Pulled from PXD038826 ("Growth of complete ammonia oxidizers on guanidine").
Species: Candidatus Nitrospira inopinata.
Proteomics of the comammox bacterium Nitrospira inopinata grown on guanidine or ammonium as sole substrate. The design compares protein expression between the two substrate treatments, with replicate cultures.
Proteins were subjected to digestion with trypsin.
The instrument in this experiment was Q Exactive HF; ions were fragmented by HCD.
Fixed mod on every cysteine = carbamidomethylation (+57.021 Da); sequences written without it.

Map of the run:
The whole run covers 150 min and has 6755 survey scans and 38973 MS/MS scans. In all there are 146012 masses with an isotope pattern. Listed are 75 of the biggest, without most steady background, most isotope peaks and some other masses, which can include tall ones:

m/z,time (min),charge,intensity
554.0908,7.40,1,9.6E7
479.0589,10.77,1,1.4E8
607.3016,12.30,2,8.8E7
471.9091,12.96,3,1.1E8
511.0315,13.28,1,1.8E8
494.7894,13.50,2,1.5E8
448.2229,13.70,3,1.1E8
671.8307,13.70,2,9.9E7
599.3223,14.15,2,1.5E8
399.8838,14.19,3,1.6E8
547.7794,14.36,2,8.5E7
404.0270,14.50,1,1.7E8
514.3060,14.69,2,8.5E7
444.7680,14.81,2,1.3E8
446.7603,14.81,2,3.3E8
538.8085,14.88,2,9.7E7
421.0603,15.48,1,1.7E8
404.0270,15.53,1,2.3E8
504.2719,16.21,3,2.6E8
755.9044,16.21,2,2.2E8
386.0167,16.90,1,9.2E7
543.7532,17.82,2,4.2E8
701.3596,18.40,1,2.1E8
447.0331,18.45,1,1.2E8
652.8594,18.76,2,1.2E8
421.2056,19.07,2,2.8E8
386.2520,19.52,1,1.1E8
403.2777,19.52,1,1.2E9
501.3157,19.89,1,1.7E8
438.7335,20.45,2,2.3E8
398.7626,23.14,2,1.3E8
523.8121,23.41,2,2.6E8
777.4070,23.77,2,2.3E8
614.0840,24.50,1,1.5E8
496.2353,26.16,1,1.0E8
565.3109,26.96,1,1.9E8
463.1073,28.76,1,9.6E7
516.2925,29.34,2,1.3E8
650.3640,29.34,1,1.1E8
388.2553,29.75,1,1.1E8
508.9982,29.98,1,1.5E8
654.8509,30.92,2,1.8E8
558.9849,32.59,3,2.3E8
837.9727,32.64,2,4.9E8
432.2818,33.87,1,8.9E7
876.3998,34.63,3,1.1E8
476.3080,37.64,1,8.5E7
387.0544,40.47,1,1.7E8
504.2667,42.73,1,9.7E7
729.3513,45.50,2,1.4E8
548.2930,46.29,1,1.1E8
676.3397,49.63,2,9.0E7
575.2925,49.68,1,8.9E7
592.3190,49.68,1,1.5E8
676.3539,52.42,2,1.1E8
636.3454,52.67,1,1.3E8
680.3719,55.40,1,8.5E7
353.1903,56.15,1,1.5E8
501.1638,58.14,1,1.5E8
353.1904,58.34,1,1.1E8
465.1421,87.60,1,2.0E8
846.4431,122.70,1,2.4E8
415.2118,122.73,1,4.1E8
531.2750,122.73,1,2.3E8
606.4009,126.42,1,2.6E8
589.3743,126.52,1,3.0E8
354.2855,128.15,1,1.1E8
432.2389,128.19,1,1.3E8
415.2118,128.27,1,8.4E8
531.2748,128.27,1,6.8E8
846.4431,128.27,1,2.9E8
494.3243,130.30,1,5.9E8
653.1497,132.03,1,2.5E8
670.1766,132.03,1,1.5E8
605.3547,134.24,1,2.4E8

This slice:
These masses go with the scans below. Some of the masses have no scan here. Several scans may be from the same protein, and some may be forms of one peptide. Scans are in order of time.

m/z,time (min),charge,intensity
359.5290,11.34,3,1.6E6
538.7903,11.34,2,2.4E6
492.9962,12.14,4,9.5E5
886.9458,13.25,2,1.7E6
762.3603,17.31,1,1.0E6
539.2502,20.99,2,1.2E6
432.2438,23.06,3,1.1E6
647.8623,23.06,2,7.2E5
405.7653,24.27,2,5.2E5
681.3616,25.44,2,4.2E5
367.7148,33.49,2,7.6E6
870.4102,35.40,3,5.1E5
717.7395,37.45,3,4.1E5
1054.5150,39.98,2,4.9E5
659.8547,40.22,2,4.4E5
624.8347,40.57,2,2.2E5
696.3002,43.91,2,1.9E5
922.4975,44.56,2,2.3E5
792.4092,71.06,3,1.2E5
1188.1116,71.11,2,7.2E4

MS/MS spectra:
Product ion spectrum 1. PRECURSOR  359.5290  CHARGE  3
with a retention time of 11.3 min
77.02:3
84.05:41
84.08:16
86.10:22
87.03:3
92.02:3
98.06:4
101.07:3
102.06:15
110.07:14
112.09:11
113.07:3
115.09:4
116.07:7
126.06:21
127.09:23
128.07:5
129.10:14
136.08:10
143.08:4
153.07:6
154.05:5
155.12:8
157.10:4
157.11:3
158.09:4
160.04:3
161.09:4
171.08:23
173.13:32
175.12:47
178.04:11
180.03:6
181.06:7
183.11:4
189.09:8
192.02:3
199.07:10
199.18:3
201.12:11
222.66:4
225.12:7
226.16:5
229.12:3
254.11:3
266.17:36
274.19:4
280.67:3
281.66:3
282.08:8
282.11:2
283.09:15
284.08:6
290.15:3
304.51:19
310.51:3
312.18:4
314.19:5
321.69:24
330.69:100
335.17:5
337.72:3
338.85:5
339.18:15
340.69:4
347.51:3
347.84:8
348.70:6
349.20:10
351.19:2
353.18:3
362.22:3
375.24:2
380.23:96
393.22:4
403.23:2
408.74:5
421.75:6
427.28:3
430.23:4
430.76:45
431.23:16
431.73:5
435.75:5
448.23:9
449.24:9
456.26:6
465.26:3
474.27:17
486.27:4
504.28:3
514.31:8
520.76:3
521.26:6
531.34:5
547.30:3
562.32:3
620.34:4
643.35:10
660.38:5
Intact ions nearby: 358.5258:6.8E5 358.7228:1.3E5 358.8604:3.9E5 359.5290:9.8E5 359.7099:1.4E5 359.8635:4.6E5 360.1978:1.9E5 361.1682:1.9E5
Peak identities: 330.69: y5++, 380.23: y6++, 175.12: y1, 430.76: y7++, 84.05: Imm-E-H2O, 266.17: y4++, 173.13: TV-CO internal, 321.69: y5-H2O++, 86.10: Imm-L/I, 474.27: y8++, 102.06: a1, 201.12: TV internal, 112.09: Imm-R-NH3, 199.07: b2-H2O, 643.35: y5-NH3, 189.09: a2, 514.31: y4-NH3, 421.75: y7-H2O++, 660.38: y5, 314.19: y2-NH3, 531.34: y4, 222.66: y3++, 158.09: y1-NH3, 486.27: ESIR internal, 183.11: TV-H2O internal, 427.28: y3-NH3, 229.12: VE internal, 465.26: y8-H2O++, 157.11: y1-H2O
Peptide candidates: {"ESTVESIRR": "almost certain"}

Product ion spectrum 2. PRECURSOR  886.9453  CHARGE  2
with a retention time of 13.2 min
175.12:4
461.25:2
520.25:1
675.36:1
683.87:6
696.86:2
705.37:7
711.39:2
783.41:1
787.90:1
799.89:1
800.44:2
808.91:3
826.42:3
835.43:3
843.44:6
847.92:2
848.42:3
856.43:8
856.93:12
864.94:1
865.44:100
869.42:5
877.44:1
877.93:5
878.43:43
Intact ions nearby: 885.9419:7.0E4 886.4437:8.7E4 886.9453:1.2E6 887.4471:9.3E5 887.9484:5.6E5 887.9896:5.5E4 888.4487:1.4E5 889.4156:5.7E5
Peak identities: 878.43: precursor-NH3++, 705.37: y13++, 877.93: precursor-H2O++, 175.12: y1, 711.39: y7, 696.86: y13-NH3++, 461.25: y5, 799.89: b15++, 520.25: b4
Peptide candidates: {"FTDRENAGK[Carbamyl]HLSAGAR": "less likely"}

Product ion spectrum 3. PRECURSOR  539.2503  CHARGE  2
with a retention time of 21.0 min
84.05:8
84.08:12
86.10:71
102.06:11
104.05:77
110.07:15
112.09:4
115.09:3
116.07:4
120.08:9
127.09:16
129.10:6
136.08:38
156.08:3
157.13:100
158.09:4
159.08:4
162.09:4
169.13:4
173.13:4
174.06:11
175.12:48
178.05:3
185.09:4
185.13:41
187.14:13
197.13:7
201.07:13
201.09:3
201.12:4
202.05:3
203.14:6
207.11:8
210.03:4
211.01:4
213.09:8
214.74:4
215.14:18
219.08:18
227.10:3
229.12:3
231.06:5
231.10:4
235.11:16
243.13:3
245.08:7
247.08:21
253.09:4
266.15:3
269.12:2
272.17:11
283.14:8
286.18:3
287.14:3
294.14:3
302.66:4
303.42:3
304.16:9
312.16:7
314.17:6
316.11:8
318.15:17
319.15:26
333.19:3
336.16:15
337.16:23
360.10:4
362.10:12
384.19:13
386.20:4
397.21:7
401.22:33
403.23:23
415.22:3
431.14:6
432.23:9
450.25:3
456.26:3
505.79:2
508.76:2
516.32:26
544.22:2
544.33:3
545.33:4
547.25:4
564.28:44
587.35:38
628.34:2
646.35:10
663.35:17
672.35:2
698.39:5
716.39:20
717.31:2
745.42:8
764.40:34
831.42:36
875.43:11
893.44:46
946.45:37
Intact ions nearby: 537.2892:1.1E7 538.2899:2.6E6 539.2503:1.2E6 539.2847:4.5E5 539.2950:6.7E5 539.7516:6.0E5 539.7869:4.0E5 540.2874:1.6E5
Peak identities: 104.05: Imm-M, 86.10: Imm-L/I, 175.12: y1, 587.35: y5, 946.45: y8, 831.42: y7, 516.32: y4, 403.23: y3, 247.08: b2, 716.39: y6, 219.08: a2, 362.10: b3, 102.06: Imm-E, 304.16: y2, 316.11: DEA internal, 84.05: Imm-E-H2O, 431.14: DDEA internal, 314.17: EAI internal, 698.39: y6-H2O, 386.20: y3-NH3, 158.09: y1-NH3, 112.09: Imm-R-NH3, 360.10: DDE internal, 287.14: y2-NH3
Peptide candidates: {"MDDEAIVER": "almost certain"}

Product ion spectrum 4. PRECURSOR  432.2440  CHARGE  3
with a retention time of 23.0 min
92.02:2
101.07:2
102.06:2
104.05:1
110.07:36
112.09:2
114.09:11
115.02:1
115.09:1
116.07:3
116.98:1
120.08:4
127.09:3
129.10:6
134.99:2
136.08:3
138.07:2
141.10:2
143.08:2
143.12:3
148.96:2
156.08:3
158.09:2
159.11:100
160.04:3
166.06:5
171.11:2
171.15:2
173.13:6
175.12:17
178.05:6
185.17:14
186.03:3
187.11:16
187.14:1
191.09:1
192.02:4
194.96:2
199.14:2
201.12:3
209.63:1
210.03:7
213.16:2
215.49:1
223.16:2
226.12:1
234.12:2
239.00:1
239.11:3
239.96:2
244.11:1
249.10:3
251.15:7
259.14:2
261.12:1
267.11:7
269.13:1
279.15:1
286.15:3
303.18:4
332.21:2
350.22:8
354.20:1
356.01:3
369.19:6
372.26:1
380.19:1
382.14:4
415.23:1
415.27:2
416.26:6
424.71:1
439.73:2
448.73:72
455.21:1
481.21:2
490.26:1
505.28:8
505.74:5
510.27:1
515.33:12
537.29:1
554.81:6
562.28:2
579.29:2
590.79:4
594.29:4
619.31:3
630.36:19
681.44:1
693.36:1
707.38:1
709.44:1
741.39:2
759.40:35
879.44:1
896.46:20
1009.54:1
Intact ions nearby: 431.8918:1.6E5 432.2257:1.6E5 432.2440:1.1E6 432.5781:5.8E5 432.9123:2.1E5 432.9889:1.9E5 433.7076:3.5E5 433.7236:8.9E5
Peak identities: 159.11: a2, 448.73: y7++, 110.07: Imm-H, 759.40: y6, 896.46: y7, 630.36: y5, 175.12: y1, 187.11: b2, 185.17: VI-CO internal, 515.33: y4, 350.22: VIH internal, 505.28: y8++, 267.11: HE internal, 251.15: IH internal, 416.26: y3, 554.81: y9++, 303.18: y2, 382.14: HED internal, 239.11: HE-CO internal, 249.10: HE-H2O internal, 286.15: y2-NH3, 171.15: VV-CO internal, 213.16: VI internal, 741.39: y6-H2O, 481.21: HEDV internal, 158.09: y1-NH3, 102.06: Imm-E, 101.07: Imm-Q, 199.14: VV internal, 223.16: IH-CO internal, 439.73: y7-H2O++, 112.09: Imm-R-NH3, 1009.54: y8, 380.19: IHE internal
Peptide candidates: {"SVVIHEDVLQR": "almost certain"}

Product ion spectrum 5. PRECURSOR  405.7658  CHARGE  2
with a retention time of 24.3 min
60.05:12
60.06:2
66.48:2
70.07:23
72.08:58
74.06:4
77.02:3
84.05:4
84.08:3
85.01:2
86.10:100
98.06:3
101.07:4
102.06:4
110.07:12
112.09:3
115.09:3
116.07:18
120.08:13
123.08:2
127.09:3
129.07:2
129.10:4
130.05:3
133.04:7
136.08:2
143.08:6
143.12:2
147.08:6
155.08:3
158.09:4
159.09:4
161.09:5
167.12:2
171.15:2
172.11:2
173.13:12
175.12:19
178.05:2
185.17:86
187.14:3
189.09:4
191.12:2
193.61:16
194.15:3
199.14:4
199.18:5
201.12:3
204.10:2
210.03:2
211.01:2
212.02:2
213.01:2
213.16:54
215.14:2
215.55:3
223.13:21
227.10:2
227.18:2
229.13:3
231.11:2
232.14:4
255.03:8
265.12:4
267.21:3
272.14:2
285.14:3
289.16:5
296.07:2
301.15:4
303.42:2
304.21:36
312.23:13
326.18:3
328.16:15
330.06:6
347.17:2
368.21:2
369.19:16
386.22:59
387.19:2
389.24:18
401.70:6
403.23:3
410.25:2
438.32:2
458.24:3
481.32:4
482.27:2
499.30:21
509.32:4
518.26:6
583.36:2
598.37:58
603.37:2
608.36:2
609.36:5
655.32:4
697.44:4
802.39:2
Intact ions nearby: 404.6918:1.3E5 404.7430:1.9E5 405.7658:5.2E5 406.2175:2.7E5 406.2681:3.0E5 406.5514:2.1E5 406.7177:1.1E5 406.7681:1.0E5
Peak identities: 86.10: Imm-L/I, 185.17: a2, 386.22: y4, 72.08: Imm-V, 598.37: y6, 213.16: b2, 70.07: Imm-P, 499.30: y5, 175.12: y1, 193.61: y4++, 369.19: y4-NH3, 312.23: b3, 289.16: y3, 199.14: VV internal, 232.14: y2, 697.44: y7, 158.09: y1-NH3, 155.08: PG internal, 112.09: Imm-R-NH3, 127.09: PG-CO internal, 272.14: y3-NH3, 482.27: y5-NH3, 171.15: VV-CO internal, 368.21: y4-H2O
Peptide candidates: {"LVVLPGGR": "almost certain"}
Probably co-isolated: STLIFHDVER [z=3] - 189.09: b2, 403.23: y3, 518.26: y4, 655.32: y5, 802.39: y6

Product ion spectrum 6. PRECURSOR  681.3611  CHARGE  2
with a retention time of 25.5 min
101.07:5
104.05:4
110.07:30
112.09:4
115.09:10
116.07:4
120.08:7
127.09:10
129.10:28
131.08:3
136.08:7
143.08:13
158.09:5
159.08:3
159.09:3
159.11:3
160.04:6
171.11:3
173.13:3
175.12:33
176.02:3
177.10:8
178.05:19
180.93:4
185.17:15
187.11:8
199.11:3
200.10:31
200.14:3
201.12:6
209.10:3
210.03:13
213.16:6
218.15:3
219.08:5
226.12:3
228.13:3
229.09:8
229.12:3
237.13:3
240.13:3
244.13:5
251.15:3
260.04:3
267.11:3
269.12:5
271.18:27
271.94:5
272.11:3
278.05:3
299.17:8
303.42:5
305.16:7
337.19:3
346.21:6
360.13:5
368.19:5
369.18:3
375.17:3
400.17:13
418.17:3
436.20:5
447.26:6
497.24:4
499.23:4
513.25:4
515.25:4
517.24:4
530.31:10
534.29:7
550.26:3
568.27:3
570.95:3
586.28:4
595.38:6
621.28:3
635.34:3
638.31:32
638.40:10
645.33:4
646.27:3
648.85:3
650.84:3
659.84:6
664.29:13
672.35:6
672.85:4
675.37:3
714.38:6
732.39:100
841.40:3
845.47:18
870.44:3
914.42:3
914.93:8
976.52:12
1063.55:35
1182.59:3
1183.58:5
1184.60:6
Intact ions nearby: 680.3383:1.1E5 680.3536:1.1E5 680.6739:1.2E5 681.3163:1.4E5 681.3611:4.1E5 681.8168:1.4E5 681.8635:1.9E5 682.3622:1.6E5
Peak identities: 732.39: y8, 1063.55: y11, 200.10: b3, 129.10: y1-H2O, 271.18: y3-H2O, 845.47: y9, 143.08: b2, 976.52: y10, 115.09: a2, 299.17: b4, 534.29: y6, 672.35: precursor-H2O++, 201.12: y2-NH3, 447.26: y5, 714.38: y8-H2O, 346.21: y4, 244.13: GVS internal, 368.19: b5-H2O, 517.24: b6, 672.85: precursor-NH3++, 104.05: Imm-M, 515.25: PTSTGA internal, 499.23: b6-H2O, 228.13: AGV internal, 635.34: y7, 226.12: GVS-H2O internal, 375.17: GVSM internal, 200.14: y2-H2O, 218.15: y2
Peptide candidates: {"AAGVSMIPTSTGAAK": "almost certain"}

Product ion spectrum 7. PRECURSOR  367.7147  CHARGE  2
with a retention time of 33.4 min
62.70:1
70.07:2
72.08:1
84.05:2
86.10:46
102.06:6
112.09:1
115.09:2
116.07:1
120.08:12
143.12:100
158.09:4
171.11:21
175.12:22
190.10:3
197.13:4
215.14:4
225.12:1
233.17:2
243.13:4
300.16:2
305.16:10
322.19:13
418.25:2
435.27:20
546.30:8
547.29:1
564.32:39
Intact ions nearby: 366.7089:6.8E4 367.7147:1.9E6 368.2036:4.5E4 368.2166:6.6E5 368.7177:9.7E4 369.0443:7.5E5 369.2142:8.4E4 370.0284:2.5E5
Peak identities: -
Peptide candidates: unidentified

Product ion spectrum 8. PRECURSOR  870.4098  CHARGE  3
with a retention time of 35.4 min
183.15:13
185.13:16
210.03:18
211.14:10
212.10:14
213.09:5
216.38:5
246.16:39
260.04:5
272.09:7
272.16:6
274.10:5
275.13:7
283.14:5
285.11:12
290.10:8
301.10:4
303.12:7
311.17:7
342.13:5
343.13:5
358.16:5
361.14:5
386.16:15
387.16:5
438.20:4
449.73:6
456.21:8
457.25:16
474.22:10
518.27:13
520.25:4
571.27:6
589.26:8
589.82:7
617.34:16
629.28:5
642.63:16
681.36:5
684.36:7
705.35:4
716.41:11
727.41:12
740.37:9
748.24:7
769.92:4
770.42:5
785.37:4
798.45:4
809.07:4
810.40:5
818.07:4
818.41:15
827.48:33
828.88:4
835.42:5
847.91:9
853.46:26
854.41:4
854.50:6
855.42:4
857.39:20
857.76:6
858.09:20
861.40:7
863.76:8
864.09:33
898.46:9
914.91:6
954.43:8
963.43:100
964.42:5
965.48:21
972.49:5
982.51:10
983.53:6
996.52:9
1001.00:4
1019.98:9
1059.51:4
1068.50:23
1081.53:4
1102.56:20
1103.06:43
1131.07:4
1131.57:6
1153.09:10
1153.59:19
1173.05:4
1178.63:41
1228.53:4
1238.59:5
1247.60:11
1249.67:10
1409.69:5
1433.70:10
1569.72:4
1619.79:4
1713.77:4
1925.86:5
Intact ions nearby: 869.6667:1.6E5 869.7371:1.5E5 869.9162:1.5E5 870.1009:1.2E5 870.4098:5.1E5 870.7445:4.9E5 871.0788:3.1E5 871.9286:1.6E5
Peak identities: 963.43: y18++, 1178.63: y11, 246.16: y2, 1068.50: y20++, 965.48: y9-NH3, 857.39: y16++, 617.34: y6, 185.13: b2, 183.15: PL-CO internal, 518.27: y5, 716.41: y7, 1249.67: y12, 474.22: b5, 982.51: y9, 211.14: PL internal, 1019.98: y19++, 456.21: b5-H2O, 954.43: y18-H2O++, 290.10: SSD internal, 589.82: y11++, 684.36: b7, 272.09: SSD-H2O internal, 914.91: y17++, 272.16: b3, 571.27: b6, 213.09: DP internal, 1925.86: y18, 1409.69: y13, 361.14: ASSD internal, 785.37: y14++, 828.88: y15++, 705.35: y13++, 1713.77: y16, 1569.72: y14
Peptide candidates: {"LASSDPLPDGSCCAPVEHVVSNAAR": "almost certain"}

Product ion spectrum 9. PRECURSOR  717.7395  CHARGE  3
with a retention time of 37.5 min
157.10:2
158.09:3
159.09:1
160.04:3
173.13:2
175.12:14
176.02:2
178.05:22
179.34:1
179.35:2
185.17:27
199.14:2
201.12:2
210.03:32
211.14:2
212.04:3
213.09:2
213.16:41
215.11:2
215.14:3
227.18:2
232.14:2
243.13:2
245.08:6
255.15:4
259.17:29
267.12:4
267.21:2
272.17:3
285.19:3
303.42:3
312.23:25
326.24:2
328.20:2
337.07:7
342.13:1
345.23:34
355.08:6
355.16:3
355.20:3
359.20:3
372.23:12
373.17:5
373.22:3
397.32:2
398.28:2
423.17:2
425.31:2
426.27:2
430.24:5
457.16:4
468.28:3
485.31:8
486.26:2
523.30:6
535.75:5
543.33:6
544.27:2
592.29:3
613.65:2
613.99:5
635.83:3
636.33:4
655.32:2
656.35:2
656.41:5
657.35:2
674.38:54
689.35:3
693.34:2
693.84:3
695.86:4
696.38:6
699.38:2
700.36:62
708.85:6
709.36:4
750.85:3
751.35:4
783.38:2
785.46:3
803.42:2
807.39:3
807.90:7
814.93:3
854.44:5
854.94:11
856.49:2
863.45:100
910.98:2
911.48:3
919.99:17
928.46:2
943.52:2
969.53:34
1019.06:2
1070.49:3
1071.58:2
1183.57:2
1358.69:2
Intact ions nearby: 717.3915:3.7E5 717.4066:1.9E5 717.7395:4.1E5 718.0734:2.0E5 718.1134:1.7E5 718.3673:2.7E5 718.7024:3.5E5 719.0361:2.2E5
Peak identities: 863.45: y17++, 213.16: b2, 969.53: y19++, 185.17: a2, 312.23: b3, 919.99: y18++, 175.12: y1, 854.94: y17-NH3++, 543.33: y5, 656.41: y6, 430.24: y4, 854.44: y17-H2O++, 255.15: y2-NH3, 814.93: y16++, 785.46: y7, 215.14: EI-CO internal, 359.20: y3, 158.09: y1-NH3, 911.48: y18-NH3++, 272.17: y2, 243.13: EI internal, 943.52: y9, 227.18: IL internal, 397.32: a4, 1358.69: y13, 1071.58: y10, 1019.06: y20++, 199.14: VV internal, 211.14: LP internal, 425.31: b4, 856.49: y8, 910.98: y18-H2O++
Peptide candidates: {"LVVLPGGRGTEQSAEILASPR isolated at M+1": "almost certain"}

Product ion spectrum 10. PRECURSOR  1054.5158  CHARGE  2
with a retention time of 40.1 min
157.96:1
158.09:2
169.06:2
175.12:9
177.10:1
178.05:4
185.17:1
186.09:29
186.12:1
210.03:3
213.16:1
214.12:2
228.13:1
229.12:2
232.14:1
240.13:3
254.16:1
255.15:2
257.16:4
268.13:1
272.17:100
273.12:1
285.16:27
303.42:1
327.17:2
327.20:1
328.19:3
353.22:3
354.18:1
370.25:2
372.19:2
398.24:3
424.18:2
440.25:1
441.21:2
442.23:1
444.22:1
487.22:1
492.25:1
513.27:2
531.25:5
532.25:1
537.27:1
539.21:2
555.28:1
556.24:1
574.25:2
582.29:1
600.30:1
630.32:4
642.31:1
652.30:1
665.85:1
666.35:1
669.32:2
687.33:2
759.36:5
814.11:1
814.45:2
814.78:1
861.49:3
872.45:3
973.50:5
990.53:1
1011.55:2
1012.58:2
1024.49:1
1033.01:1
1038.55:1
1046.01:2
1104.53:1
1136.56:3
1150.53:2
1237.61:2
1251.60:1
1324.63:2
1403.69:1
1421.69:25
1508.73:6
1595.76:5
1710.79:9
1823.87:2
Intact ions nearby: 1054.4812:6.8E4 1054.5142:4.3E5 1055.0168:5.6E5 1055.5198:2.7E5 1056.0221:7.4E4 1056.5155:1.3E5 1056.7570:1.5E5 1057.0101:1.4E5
Peak identities: 272.17: y2, 186.09: b2, 285.16: b3, 1421.69: y13, 175.12: y1, 1710.79: y16, 1508.73: y14, 1595.76: y15, 531.25: y5, 973.50: y9, 759.36: y7, 257.16: a3, 630.32: y6, 1136.56: y10, 328.19: VID internal, 872.45: y8, 398.24: b4, 255.15: y2-NH3, 169.06: b2-NH3, 687.33: b7, 513.27: b5, 1823.87: y17, 1237.61: y11, 1324.63: y12, 214.12: NV internal, 158.09: a2, 669.32: b7-H2O, 370.25: a4, 229.12: ID internal, 582.29: b6-H2O, 327.20: NVI internal, 254.16: y2-H2O, 185.17: VI-CO internal, 442.23: NVID internal, 600.30: b6, 186.12: NV-CO internal, 444.22: y4, 268.13: b3-NH3, 1403.69: y13-H2O, 213.16: VI internal
Peptide candidates: {"ANVIDSSPSTYTIEVSGDPR": "almost certain"}

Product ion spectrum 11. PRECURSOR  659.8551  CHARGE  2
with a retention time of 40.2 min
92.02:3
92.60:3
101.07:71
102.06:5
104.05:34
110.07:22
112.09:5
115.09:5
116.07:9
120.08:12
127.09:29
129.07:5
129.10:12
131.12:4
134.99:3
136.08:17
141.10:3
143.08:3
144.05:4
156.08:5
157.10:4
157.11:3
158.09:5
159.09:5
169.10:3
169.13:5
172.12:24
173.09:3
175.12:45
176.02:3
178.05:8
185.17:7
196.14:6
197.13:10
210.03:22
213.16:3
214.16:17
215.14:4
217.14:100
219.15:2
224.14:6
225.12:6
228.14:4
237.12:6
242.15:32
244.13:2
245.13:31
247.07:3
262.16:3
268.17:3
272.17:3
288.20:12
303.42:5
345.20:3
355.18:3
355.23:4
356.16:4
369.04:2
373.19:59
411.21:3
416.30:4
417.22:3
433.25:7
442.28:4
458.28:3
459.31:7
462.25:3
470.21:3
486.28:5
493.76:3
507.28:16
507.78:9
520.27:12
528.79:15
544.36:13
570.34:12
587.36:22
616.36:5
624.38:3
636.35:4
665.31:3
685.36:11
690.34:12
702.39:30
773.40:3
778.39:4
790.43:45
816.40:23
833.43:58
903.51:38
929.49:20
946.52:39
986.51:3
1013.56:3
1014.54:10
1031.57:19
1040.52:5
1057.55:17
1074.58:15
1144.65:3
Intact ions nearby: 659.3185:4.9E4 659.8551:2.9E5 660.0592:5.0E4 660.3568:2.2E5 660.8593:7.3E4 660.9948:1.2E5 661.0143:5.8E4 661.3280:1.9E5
Peak identities: 217.14: a2, 101.07: Imm-Q, 373.19: b3, 833.43: y6, 175.12: y1, 946.52: y7, 104.05: Imm-M, 242.15: LQ internal, 245.13: b2, 702.39: y5, 816.40: y6-NH3, 587.36: y4, 929.49: y7-NH3, 214.16: LQ-CO internal, 1057.55: y8-NH3, 528.79: y8-H2O++, 1074.58: y8, 570.34: y4-NH3, 288.20: y2, 685.36: y5-NH3, 459.31: y3, 486.28: b4, 158.09: y1-NH3, 112.09: Imm-R-NH3, 355.23: LQI internal, 442.28: y3-NH3, 356.16: b3-NH3, 345.20: a3, 355.18: b3-H2O, 247.07: MD internal, 458.28: a4, 417.22: y6++, 157.11: y1-H2O
Peptide candidates: {"MLQIMDQK[Carbamyl]LR": "highly likely"}

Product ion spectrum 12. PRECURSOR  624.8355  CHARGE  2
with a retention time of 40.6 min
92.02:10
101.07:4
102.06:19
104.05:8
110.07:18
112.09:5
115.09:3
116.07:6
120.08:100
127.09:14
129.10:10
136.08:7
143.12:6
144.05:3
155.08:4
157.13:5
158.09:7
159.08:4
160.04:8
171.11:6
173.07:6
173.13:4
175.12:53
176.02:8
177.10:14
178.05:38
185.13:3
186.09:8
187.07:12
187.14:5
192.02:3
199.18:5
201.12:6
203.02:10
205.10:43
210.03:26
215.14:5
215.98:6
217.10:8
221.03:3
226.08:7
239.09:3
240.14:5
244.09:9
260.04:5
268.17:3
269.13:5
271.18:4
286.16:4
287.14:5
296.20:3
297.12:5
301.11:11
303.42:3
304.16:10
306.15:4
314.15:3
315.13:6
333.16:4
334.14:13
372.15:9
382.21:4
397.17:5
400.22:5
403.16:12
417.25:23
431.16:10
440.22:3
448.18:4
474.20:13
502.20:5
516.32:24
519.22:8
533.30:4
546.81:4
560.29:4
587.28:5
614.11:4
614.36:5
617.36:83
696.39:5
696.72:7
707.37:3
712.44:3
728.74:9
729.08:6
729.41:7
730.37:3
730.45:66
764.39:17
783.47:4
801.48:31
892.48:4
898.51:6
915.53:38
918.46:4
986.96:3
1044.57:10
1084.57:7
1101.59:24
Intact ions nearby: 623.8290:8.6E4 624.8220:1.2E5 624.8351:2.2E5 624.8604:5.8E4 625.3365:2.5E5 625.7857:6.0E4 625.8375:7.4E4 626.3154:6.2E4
Peak identities: 120.08: Imm-F, 617.36: y5, 730.45: y6, 175.12: y1, 205.10: b2, 915.53: y8, 801.48: y7, 516.32: y4, 1101.59: y10, 417.25: y3, 102.06: Imm-E, 177.10: a2, 334.14: b3, 187.07: GE internal, 301.11: GEN internal, 304.16: y2, 431.16: b4-NH3, 1044.57: y9, 244.09: EN internal, 372.15: GENA internal, 519.22: b5, 186.09: NA internal, 1084.57: y10-NH3, 158.09: y1-NH3, 226.08: EN-H2O internal, 315.13: ENA internal, 201.12: TV internal, 898.51: y8-NH3, 502.20: b5-NH3, 287.14: y2-NH3, 400.22: y3-NH3, 187.14: LT-CO internal, 157.13: AL-CO internal, 297.12: ENA-H2O internal, 112.09: Imm-R-NH3, 215.14: LT internal, 173.13: TV-CO internal, 159.08: GE-CO internal, 448.18: b4, 306.15: a3, 783.47: y7-H2O, 185.13: AL internal, 712.44: y6-H2O
Peptide candidates: {"FGENALTVIER": "almost certain"}

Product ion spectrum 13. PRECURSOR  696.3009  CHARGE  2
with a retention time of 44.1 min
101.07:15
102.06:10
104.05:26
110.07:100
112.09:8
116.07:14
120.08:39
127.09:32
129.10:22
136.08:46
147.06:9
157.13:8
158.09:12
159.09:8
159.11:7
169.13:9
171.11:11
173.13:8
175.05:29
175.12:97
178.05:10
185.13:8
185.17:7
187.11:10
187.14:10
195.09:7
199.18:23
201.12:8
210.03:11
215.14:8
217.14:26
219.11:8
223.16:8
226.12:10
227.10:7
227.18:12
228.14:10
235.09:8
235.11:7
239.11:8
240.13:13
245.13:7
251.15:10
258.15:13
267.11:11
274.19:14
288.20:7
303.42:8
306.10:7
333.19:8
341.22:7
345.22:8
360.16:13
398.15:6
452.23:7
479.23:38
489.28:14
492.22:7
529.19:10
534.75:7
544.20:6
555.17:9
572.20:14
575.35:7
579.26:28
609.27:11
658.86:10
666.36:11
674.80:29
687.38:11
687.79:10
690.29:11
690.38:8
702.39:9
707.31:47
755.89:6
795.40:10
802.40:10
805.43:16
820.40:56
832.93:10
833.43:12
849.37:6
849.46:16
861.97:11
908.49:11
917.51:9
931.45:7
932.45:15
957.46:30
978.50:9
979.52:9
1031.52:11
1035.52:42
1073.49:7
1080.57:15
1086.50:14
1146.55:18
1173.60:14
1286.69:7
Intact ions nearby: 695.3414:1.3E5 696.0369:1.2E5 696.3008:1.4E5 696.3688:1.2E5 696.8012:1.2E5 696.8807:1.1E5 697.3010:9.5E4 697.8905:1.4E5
Peak identities: 110.07: Imm-H, 175.12: y1, 820.40: y7, 707.31: y6, 479.23: y8++, 957.46: y8, 175.05: b1, 579.26: y5, 104.05: Imm-M, 101.07: Imm-Q, 1086.50: y9, 572.20: b4, 158.09: y1-NH3, 609.27: y10++, 690.29: y6-NH3, 687.79: precursor-NH3++, 102.06: Imm-E, 147.06: a1, 112.09: Imm-R-NH3, 534.75: y9-H2O++, 492.22: y4, 306.10: b2, 398.15: MEH internal, 544.20: a4
Peptide candidates: {"[Carbamyl]-MMEHLQSAMDR": "highly likely"}

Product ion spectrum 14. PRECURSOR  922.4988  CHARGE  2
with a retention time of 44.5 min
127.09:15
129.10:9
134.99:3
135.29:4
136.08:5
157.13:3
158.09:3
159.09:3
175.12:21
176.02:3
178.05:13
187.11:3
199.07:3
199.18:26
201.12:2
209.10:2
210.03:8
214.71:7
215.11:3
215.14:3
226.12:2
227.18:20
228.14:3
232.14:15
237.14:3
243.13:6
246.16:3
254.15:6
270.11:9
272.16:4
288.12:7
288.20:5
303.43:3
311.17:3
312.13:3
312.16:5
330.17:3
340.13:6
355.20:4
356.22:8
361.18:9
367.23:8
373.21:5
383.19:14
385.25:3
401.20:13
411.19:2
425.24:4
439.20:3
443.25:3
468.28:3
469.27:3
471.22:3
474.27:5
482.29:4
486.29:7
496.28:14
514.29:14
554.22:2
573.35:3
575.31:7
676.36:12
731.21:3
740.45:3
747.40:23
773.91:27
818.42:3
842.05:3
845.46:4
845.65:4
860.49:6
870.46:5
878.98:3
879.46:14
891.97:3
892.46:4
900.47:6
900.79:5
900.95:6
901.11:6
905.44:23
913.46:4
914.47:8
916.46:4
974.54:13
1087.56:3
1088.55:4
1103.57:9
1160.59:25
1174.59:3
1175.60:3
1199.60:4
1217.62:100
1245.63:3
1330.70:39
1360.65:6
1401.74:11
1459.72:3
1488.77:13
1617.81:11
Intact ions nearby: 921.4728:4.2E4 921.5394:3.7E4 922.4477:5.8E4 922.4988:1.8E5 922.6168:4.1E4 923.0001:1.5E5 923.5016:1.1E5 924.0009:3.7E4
Peak identities: 1217.62: y12, 1330.70: y13, 199.18: a2, 1160.59: y11, 747.40: y7, 175.12: y1, 227.18: b2, 232.14: y2, 496.28: b5-H2O, 514.29: b5, 1488.77: y15, 401.20: IESA internal, 676.36: y6, 1401.74: y14, 1617.81: y16, 270.11: ESA-H2O internal, 1103.57: y10, 361.18: y3, 356.22: b3, 575.31: y5, 288.12: ESA internal, 486.29: a5, 860.49: y8, 243.13: IE internal, 254.15: SAI-H2O internal, 474.27: y4, 312.16: IES-H2O internal, 870.46: b9, 1199.60: y12-H2O, 272.16: SAI internal, 425.24: b4-H2O, 158.09: y1-NH3, 215.11: y2-NH3, 330.17: IES internal, 228.14: NI internal, 443.25: b4, 215.14: TI internal
Peptide candidates: {"IIESAIGGENIATTIEGR": "almost certain"}

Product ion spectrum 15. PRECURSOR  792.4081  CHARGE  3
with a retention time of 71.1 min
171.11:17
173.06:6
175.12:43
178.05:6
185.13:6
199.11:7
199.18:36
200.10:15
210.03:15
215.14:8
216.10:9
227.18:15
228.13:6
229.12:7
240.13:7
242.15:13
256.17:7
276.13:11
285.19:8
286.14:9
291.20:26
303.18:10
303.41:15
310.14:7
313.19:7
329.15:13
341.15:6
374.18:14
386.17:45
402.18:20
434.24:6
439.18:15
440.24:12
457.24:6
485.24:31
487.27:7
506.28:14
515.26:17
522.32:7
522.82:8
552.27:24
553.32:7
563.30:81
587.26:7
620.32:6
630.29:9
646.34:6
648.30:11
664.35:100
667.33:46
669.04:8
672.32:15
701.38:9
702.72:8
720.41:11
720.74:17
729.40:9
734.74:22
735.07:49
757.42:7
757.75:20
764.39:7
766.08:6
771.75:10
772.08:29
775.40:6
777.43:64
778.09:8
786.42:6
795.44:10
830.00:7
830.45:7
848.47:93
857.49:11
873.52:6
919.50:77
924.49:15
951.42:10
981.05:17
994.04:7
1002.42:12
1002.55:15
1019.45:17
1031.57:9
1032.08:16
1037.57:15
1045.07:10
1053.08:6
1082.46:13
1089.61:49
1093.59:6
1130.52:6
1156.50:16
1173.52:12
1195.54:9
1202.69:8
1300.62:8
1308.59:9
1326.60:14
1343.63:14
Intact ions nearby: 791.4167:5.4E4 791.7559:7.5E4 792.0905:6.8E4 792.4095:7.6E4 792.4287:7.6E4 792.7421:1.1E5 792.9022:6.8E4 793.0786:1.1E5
Peak identities: 664.35: y6, 848.47: y8, 563.30: y5, 919.50: y9, 777.43: y7, 1089.61: y11, 175.12: y1, 402.18: b4, 171.11: IG internal, 515.26: b5, 1156.50: b10-NH3, 672.32: b12++, 506.28: y4, 374.18: a4, 1326.60: b12-NH3, 1343.63: b12, 242.15: GLA internal, 1002.42: b9, 1173.52: b10, 216.10: b3, 630.29: b6, 1202.69: y12, 285.19: K[Carbamyl]I internal, 215.14: LT internal, 487.27: a5, 313.19: GLAA internal, 229.12: LD internal, 830.45: y8-H2O, 256.17: LAA internal, 587.26: b10++, 185.13: LA internal, 457.24: DK[Carbamyl]IG internal, 646.34: y6-H2O
Peptide candidates: {"TGGWLDQEDK[Carbamyl]IGLAALTGTVMR": "highly likely"}

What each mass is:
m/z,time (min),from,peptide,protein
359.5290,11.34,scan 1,ESTVESIRR,Putative Peptidase M16 (A0A0S4KTF4)
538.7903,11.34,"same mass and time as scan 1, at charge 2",ESTVESIRR,Putative Peptidase M16 (A0A0S4KTF4)
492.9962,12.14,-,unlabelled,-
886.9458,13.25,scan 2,FTDRENAGK[Carbamyl]HLSAGAR (only a guess),"gapA, if the peptide is right"
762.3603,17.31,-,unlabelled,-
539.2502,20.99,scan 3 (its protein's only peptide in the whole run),MDDEAIVER,alkA (rests on one peptide)
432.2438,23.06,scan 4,SVVIHEDVLQR,Putative Exopolysaccharide biosynthesis related tyrosine-protein kinase (A0A0S4KSL6)
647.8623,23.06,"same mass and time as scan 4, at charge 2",SVVIHEDVLQR,Putative Exopolysaccharide biosynthesis related tyrosine-protein kinase (A0A0S4KSL6)
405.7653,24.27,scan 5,LVVLPGGR,Putative Exopolysaccharide biosynthesis related tyrosine-protein kinase (A0A0S4KSL6)
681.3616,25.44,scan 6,AAGVSMIPTSTGAAK,gapA
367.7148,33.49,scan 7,unlabelled,-
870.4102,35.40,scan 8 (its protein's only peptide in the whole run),LASSDPLPDGSCCAPVEHVVSNAAR,IPT/TIG domain-containing protein (A0A0S4KSS2) (rests on one peptide)
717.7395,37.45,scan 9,LVVLPGGRGTEQSAEILASPR isolated at M+1,Putative Exopolysaccharide biosynthesis related tyrosine-protein kinase (A0A0S4KSL6)
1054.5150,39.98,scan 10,ANVIDSSPSTYTIEVSGDPR,ilvH
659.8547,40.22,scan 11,MLQIMDQK[Carbamyl]LR,cusA
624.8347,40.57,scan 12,FGENALTVIER,cusA
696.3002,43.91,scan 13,[Carbamyl]-MMEHLQSAMDR,Putative Exopolysaccharide biosynthesis related tyrosine-protein kinase (A0A0S4KSL6)
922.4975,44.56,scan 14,IIESAIGGENIATTIEGR,cusA
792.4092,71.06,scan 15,TGGWLDQEDK[Carbamyl]IGLAALTGTVMR,Putative Peptidase M16 (A0A0S4KTF4)
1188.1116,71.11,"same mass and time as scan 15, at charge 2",TGGWLDQEDK[Carbamyl]IGLAALTGTVMR,Putative Peptidase M16 (A0A0S4KTF4)

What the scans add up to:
- Scans 1 and 15: 2 peptides of Putative Peptidase M16 (NITINOP_1497, A0A0S4KTF4, Candidatus Nitrospira). These scans cover residues 92-113 and 217-225 of its 495 residues.
- Scans 4, 5, 9 and 13: 4 peptides of Putative Exopolysaccharide biosynthesis related tyrosine-protein kinase (NITINOP_0406, A0A0S4KSL6, Candidatus Nitrospira). These scans cover residues 1-11, 43-53 and 163-183 of its 280 residues.
- Scans 11, 12 and 14: 3 peptides of Copper/silver efflux system, membrane component (cusA, A0A0S4KXN4, Candidatus Nitrospira). These scans cover residues 293-303, 583-592 and 741-758 of its 1055 residues.